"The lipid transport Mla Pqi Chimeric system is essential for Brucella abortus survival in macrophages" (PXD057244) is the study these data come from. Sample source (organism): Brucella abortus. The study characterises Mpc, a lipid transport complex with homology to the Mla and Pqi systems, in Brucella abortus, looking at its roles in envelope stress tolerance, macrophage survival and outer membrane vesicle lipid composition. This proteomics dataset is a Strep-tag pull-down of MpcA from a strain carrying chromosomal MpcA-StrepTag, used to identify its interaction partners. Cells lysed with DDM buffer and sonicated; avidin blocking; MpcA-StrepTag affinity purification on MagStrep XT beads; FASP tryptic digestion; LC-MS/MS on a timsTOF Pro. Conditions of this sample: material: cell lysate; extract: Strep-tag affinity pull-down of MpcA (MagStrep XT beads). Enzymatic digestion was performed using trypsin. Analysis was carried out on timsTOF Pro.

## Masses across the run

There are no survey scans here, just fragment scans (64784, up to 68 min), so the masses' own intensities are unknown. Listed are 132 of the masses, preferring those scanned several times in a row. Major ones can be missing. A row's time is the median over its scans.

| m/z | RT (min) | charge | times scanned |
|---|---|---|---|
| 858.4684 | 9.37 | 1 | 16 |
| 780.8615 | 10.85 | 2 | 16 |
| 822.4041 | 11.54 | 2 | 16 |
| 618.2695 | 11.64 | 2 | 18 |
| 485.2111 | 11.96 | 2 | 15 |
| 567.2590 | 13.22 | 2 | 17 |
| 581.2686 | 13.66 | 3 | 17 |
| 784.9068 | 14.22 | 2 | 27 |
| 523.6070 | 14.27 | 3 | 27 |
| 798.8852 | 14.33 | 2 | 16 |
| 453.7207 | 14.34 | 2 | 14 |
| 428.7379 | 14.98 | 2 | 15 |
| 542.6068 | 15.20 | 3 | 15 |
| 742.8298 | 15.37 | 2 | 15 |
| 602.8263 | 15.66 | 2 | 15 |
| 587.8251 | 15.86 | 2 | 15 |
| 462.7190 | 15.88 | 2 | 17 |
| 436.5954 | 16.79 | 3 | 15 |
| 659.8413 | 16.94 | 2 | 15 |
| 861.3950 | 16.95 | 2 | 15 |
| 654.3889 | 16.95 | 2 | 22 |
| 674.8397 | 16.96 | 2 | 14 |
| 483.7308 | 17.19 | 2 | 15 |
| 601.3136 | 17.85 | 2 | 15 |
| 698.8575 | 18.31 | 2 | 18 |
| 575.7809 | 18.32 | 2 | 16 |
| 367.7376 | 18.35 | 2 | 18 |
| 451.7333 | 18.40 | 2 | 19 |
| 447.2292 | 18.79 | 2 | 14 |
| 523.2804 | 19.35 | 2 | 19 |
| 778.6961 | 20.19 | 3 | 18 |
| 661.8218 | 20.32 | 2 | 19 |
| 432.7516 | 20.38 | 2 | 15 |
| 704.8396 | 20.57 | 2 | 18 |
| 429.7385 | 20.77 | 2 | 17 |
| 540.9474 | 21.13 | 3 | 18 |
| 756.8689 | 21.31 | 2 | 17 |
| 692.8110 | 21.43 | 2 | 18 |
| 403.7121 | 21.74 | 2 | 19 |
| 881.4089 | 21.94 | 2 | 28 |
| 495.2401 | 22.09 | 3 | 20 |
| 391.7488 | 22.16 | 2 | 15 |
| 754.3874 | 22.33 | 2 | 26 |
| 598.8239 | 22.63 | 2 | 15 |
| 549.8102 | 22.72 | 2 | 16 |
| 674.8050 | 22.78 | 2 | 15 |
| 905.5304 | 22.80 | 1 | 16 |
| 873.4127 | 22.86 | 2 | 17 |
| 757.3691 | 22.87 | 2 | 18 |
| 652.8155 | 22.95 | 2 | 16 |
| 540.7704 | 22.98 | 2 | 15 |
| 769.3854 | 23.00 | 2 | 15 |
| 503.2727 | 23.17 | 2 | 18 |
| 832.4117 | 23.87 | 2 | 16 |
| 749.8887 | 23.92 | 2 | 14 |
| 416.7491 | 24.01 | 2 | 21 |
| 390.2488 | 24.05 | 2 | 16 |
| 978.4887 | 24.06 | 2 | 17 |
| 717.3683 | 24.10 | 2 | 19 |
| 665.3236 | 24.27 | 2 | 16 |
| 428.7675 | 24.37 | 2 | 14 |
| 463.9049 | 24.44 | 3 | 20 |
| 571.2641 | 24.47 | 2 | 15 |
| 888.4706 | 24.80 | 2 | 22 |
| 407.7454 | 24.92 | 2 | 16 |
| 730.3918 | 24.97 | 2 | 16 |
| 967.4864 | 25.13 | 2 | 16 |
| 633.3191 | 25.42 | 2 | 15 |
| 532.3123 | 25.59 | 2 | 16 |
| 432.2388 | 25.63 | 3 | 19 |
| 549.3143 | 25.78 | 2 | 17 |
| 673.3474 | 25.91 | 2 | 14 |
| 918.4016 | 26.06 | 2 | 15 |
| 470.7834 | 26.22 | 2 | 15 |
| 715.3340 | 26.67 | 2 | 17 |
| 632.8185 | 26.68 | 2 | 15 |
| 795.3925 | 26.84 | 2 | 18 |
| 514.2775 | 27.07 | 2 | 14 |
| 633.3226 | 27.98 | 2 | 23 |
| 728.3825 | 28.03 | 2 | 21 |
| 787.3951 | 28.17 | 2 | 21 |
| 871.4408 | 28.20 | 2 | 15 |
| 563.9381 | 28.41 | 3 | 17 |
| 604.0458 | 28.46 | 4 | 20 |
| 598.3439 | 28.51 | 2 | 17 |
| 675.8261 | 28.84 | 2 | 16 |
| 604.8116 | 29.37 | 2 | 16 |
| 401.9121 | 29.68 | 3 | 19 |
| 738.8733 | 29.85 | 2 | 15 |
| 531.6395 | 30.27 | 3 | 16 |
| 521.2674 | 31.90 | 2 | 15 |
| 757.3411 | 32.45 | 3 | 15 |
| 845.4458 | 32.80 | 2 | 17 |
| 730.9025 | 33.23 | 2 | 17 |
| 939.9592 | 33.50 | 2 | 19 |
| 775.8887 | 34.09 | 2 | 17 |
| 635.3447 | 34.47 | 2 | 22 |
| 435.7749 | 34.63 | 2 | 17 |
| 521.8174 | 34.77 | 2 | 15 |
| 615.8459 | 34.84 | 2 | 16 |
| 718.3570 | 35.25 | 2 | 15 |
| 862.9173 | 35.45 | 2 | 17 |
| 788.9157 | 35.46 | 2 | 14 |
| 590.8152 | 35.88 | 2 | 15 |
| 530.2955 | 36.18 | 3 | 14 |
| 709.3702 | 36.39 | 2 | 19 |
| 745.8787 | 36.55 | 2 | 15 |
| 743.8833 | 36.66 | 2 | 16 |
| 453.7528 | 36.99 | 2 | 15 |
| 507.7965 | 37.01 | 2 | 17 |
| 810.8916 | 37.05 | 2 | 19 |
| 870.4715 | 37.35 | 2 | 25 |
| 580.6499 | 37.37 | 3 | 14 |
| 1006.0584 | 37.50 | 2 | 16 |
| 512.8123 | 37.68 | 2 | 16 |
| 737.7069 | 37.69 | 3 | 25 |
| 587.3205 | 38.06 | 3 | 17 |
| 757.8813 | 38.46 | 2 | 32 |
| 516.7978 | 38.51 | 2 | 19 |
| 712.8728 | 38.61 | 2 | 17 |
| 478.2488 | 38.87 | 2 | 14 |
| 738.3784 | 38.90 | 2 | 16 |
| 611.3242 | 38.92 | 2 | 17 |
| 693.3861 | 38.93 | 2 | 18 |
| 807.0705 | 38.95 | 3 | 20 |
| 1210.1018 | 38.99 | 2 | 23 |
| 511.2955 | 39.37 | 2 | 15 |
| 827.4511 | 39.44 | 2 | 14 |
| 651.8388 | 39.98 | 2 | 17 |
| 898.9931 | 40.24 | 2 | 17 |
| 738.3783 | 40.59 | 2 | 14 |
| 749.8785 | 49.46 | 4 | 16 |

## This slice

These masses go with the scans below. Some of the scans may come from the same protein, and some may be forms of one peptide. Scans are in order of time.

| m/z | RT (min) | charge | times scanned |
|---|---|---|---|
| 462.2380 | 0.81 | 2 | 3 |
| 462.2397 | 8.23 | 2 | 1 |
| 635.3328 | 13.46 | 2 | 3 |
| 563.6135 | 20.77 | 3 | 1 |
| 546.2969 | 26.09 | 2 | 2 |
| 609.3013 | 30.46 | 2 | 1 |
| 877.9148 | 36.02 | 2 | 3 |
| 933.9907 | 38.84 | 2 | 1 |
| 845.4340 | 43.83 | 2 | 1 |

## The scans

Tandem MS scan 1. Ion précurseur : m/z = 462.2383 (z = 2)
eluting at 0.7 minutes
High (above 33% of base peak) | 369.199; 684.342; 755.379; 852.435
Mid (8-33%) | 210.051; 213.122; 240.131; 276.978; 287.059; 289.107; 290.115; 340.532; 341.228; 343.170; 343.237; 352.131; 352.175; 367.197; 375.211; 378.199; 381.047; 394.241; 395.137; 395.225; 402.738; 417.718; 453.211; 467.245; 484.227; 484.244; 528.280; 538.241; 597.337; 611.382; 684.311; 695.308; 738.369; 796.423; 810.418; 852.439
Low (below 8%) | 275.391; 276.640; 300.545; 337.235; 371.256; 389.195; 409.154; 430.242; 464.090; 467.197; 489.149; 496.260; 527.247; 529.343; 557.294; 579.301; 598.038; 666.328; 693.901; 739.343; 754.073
Interpretation: APASLDHGR
How sure: confident
Peak annotations: 352.18 (y(3)-NH3), 369.20 (y(3)), 417.72 (y(8)-H2O²⁺), 453.21 (SLDH internal), 467.20 (y(4)-NH3), 484.23 (y(4)), 579.30 (y(5)-H2O), 666.33 (y(6)-H2O), 684.34 (y(6)), 755.38 (y(7)), 852.44 (y(8))

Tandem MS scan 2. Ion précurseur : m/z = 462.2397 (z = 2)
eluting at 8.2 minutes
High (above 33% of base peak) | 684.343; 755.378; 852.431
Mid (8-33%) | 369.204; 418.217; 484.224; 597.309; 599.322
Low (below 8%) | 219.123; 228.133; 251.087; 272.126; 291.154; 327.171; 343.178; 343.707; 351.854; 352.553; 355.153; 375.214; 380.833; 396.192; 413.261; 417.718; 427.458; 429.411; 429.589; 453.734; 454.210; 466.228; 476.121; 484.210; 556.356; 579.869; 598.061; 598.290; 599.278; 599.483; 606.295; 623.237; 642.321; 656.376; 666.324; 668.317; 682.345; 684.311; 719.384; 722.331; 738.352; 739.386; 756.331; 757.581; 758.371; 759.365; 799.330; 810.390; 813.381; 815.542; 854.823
Same precursor as scan 1, but 7 min later. The peaks in common include that scan's y(3), y(4), y(6), y(7) and y(8).
Interpretation: APASLDHGR
How sure: confident
Peak annotations: 327.17 (b(4)), 369.20 (y(3)), 417.72 (y(8)-H2O²⁺), 484.22 (y(4)), 597.31 (y(5)), 666.32 (y(6)-H2O), 684.34 (y(6)), 738.35 (y(7)-NH3), 755.38 (y(7)), 852.43 (y(8))

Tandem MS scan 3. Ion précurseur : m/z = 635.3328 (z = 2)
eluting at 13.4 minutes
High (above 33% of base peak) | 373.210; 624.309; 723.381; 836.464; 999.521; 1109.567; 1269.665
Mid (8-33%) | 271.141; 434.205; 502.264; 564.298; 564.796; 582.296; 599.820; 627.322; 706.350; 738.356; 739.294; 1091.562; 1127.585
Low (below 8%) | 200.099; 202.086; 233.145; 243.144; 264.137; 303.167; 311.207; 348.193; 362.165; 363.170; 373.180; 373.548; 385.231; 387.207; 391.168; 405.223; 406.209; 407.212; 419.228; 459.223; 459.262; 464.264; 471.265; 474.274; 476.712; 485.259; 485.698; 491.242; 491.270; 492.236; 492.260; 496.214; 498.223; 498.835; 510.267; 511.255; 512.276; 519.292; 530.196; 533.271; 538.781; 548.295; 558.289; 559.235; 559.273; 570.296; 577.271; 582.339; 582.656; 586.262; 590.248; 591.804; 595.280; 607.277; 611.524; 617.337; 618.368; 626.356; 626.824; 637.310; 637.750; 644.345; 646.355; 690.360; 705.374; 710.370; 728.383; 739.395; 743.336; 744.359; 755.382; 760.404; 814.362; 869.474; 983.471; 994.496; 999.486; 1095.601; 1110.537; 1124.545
Interpretation: AAQYIVNHPEK
How sure: confident
Peak annotations: 243.14 (a(3)), 271.14 (b(3)), 363.17 (AQY internal), 373.21 (y(3)), 406.21 (a(4)), 434.21 (b(4)), 464.26 (IVNH internal), 491.27 (y(8)-H2O²⁺), 492.26 (y(4)-H2O), 510.27 (y(4)), 564.30 (y(9)²⁺), 599.82 (y(10)²⁺), 607.28 (y(5)-NH3), 624.31 (y(5)), 626.82 (precursor-NH3²⁺), 646.36 (b(6)), 705.37 (y(6)-H2O), 706.35 (y(6)-NH3), 723.38 (y(6)), 760.40 (b(7)), 836.46 (y(7)), 994.50 (b(9)), 999.52 (y(8)), 1109.57 (y(9)-H2O), 1127.59 (y(9)), 1269.67 (precursor)

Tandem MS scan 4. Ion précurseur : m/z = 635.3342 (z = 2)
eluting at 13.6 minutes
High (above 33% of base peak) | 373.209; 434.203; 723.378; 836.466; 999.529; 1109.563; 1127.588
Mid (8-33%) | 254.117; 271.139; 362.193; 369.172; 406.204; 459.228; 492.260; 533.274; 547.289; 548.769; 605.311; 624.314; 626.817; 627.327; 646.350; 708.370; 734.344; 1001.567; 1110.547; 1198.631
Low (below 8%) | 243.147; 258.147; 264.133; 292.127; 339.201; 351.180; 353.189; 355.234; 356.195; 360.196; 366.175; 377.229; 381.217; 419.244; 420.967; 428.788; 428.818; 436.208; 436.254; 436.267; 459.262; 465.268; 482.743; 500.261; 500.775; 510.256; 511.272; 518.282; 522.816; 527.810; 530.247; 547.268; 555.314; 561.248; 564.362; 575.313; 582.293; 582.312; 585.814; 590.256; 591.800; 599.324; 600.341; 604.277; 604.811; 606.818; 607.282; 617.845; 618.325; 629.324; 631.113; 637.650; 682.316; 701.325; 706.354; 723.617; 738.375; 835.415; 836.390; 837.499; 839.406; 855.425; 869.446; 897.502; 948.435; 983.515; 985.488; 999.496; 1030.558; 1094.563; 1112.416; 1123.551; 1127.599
Same precursor as scan 3 and at about the same time. The peaks in common include scan 3's b(4), b(6), y(3), y(5), y(6), y(7), y(8) and y(9).
Interpretation: AAQYIVNHPEK
How sure: confident
Peak annotations: 243.15 (a(3)), 254.12 (b(3)-NH3), 258.15 (y(2)-H2O), 264.13 (QY-CO internal), 271.14 (b(3)), 292.13 (QY internal), 351.18 (VNH internal), 353.19 (y(6)-H2O²⁺), 362.19 (y(6)²⁺), 373.21 (y(3)), 434.20 (b(4)), 492.26 (y(4)-H2O), 500.26 (y(8)²⁺), 547.29 (b(5)), 607.28 (y(5)-NH3), 624.31 (y(5)), 626.82 (precursor-NH3²⁺), 629.32 (b(6)-NH3), 646.35 (b(6)), 706.35 (y(6)-NH3), 723.38 (y(6)), 836.47 (y(7)), 999.53 (y(8)), 1109.56 (y(9)-H2O), 1110.55 (y(9)-NH3), 1123.55 (b(10)), 1127.59 (y(9)), 1198.63 (y(10))

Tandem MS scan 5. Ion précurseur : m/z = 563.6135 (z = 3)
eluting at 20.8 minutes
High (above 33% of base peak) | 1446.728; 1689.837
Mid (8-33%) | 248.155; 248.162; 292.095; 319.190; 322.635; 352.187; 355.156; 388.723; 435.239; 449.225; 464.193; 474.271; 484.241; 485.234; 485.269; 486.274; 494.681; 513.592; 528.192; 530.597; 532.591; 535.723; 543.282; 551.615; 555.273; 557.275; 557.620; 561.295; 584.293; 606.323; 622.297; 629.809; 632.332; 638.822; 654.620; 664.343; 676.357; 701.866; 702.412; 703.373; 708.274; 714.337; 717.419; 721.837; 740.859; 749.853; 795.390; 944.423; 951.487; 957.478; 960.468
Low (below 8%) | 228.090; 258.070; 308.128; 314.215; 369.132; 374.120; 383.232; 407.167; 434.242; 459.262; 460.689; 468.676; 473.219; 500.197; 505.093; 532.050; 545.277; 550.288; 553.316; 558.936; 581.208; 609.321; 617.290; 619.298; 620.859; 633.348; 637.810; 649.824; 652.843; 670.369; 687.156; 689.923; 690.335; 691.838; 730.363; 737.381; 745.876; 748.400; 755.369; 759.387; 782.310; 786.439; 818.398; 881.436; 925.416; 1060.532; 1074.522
Interpretation: not identified
Seems to contain ions of: QLSGDKVGEAAASGELR, charge 3, m/z 563.29; its peaks: 474.27 (y(4)), 561.30 (y(5)), 632.33 (y(6)), 703.37 (y(7)), 960.47 (y(10)), 1446.73 (y(15))

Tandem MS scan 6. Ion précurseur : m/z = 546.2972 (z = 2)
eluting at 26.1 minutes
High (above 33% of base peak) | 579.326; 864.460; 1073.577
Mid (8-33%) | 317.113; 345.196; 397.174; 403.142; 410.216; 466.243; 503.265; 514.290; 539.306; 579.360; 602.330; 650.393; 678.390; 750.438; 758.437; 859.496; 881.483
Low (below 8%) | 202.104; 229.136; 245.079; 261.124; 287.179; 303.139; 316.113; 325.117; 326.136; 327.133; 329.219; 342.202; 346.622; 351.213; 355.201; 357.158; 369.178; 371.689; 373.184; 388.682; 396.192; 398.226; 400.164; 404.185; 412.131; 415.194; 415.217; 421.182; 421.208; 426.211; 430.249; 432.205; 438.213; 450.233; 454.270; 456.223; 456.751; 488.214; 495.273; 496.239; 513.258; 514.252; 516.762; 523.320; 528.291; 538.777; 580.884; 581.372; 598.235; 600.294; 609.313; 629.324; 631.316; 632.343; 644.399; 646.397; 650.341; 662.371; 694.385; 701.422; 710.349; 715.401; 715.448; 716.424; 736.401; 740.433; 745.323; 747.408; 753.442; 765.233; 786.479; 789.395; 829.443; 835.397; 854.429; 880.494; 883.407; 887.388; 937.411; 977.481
Interpretation: QVDAVIGAYR
How sure: fairly confident
Peak annotations: 326.14 (b(3)-NH3), 396.19 (b(4)-H2O), 397.17 (b(4)-NH3), 466.24 (y(4)), 496.24 (b(5)-NH3), 579.33 (y(5)), 678.39 (y(6)), 736.40 (b(8)-H2O), 864.46 (y(8))
Likely also present: LVETAPIPPR, charge 2, m/z 546.82; its peaks: 342.20 (b(3)), 514.29 (b(5)), 579.36 (y(5)), 880.49 (y(8))

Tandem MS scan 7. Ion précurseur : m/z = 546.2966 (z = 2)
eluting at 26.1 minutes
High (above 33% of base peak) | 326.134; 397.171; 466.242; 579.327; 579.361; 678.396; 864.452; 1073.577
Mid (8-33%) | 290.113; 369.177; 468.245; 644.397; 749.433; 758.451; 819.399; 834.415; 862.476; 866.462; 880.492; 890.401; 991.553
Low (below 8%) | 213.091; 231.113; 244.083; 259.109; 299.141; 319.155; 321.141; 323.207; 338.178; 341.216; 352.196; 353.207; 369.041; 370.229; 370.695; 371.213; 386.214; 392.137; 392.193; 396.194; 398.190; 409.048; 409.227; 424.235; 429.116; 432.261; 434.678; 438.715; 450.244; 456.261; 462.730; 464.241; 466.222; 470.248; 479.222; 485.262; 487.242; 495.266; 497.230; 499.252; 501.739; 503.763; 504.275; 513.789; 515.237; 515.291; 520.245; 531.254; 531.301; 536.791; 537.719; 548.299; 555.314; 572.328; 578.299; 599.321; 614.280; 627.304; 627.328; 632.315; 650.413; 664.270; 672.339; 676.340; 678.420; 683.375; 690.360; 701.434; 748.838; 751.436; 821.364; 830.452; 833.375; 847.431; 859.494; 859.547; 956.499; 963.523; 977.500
The same precursor as scan 6 and at about the same time. Recurring here: scan 6's y(4), y(5), y(6) and y(8).
Interpretation: QVDAVIGAYR
How sure: confident
Peak annotations: 326.13 (b(3)-NH3), 392.19 (y(3)-NH3), 397.17 (b(4)-NH3), 466.24 (y(4)), 579.33 (y(5)), 678.40 (y(6)), 683.38 (b(7)), 749.43 (y(7)), 847.43 (y(8)-NH3), 864.45 (y(8)), 963.52 (y(9))

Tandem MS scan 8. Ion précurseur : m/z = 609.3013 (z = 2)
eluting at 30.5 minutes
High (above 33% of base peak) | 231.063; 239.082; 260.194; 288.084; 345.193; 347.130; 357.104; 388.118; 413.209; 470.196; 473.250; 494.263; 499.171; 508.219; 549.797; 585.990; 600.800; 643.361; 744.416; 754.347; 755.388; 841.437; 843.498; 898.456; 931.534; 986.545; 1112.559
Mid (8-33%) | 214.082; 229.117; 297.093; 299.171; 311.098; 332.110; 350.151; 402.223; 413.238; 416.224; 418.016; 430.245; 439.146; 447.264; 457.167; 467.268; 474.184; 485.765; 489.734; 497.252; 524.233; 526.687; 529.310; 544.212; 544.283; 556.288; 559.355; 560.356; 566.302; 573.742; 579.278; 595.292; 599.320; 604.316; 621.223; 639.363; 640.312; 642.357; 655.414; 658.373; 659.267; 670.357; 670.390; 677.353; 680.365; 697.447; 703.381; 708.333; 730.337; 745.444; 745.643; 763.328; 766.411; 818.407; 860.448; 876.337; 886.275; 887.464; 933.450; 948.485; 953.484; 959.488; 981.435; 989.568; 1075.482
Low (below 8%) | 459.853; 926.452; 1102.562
Interpretation: DDGSVNAIADLK
How sure: confident
Peak annotations: 231.06 (b(2)), 260.19 (y(2)), 288.08 (b(3)), 299.17 (NAI internal), 357.10 (b(4)-H2O), 474.18 (b(5)), 485.77 (y(10)-NH3²⁺), 559.36 (y(5)), 600.80 (precursor-NH3²⁺), 659.27 (b(7)), 744.42 (y(7)), 754.35 (b(8)-H2O), 843.50 (y(8)), 1102.56 (y(11))

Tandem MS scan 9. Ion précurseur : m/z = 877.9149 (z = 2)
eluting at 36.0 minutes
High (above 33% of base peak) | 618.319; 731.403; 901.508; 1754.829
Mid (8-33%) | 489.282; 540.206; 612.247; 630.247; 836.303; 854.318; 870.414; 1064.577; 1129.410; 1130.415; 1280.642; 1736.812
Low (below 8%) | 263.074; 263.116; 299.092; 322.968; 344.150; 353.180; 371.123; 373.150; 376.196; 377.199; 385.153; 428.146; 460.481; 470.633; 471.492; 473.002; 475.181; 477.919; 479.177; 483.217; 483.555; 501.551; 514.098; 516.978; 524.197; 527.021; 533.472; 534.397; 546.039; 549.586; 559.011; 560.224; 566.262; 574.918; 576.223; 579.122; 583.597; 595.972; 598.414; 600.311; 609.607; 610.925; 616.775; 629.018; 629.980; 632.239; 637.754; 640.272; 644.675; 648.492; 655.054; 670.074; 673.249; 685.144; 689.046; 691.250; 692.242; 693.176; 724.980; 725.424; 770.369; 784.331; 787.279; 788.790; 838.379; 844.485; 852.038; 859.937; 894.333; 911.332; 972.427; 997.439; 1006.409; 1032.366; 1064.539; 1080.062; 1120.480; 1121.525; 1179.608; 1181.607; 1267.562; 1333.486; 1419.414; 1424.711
Interpretation: unknown
Seems to contain ions of: NTDGSTDYGILQINSR, charge 2, m/z 877.42; its peaks: 376.20 (y(3)), 475.18 (b(5)), 576.22 (b(6)), 691.25 (b(7)), 854.32 (b(8)), 911.33 (b(9))

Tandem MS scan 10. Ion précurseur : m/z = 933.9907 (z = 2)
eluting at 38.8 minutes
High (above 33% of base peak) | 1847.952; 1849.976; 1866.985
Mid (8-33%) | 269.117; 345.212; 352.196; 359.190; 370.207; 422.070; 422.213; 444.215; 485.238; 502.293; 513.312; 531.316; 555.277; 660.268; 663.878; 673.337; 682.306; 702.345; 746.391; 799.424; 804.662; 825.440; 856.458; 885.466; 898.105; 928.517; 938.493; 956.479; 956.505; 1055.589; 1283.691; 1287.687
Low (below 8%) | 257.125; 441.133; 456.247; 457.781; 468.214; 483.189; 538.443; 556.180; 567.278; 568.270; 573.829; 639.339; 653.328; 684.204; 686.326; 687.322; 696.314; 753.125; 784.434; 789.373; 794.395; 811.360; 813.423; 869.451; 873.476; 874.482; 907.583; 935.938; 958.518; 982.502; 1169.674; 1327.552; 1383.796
Interpretation: QAGLDVDIVAPADASVPTK
How sure: confident
Peak annotations: 257.13 (b(3)), 345.21 (y(3)), 352.20 (b(4)-H2O), 370.21 (b(4)), 468.21 (b(5)-NH3), 485.24 (b(5)), 513.31 (y(5)-H2O), 531.32 (y(5)), 567.28 (b(6)-NH3), 682.31 (b(7)-NH3), 794.40 (b(8)-H2O), 825.44 (y(17)-H2O²⁺), 885.47 (y(9)), 938.49 (y(10)-H2O), 956.51 (y(10)), 982.50 (b(10)), 1055.59 (y(11)), 1283.69 (y(13)), 1866.99 (precursor)

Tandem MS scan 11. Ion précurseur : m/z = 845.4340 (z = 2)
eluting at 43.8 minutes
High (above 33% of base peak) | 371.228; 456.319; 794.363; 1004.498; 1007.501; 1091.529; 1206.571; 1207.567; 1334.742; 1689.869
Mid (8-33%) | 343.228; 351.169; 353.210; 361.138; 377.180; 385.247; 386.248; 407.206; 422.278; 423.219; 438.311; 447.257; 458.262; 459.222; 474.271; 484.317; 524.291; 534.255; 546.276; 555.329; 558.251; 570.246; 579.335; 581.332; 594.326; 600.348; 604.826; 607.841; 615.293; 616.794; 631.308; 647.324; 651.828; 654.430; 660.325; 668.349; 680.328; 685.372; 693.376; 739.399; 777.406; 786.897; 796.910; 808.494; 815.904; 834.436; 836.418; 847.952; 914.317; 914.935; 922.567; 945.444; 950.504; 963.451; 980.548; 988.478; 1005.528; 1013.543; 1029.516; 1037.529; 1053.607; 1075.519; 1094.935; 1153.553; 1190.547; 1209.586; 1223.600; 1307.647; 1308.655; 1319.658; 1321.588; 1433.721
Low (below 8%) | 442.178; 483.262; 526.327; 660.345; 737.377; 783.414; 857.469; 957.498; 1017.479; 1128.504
Interpretation: VGTLIDSPLNC[Carbamidomethyl]LMTR
How sure: confident
Peak annotations: 371.23 (b(4)), 385.25 (GTLI internal), 407.21 (y(3)), 456.32 (a(5)), 484.32 (b(5)), 546.28 (y(9)²⁺), 581.33 (b(6)-H2O), 660.33 (y(11)²⁺), 668.35 (b(7)-H2O), 680.33 (y(5)), 783.41 (b(8)), 786.90 (y(14)-H2O²⁺), 794.36 (y(6)), 836.42 (precursor-H2O²⁺), 1004.50 (y(8)), 1091.53 (y(9)), 1153.55 (b(11)-NH3), 1206.57 (y(10)), 1207.57 (y(10) M+1), 1319.66 (y(11)), 1689.87 (precursor)

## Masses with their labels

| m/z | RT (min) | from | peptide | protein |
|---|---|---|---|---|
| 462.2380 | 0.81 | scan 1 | APASLDHGR | ABC transporter, periplasmic substrate-binding protein (Q57FG7) |
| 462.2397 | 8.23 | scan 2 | APASLDHGR | ABC transporter, periplasmic substrate-binding protein (Q57FG7) |
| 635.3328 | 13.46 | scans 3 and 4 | AAQYIVNHPEK | ABC transporter, periplasmic substrate-binding protein (Q57FG7) |
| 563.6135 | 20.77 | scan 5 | unassigned | - |
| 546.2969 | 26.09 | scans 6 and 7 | QVDAVIGAYR | ABC transporter, periplasmic substrate-binding protein (Q57FG7) |
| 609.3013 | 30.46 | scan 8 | DDGSVNAIADLK | ABC transporter, periplasmic substrate-binding protein (Q57FG7) |
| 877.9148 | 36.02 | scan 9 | unassigned | - |
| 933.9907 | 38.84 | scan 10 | QAGLDVDIVAPADASVPTK | ABC transporter, periplasmic substrate-binding protein (Q57FG7) |
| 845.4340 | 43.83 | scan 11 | VGTLIDSPLNC[Carbamidomethyl]LMTR | ABC transporter, periplasmic substrate-binding protein (Q57FG7) |

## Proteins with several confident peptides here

- Scans 1, 2, 3, 4, 6, 7, 8, 10 and 11: 6 peptides of ABC transporter, periplasmic substrate-binding protein (BruAb1_0208, Q57FG7). These scans cover residues 52-70, 100-126, 173-182, 239-249 and 280-288 of its 322 residues.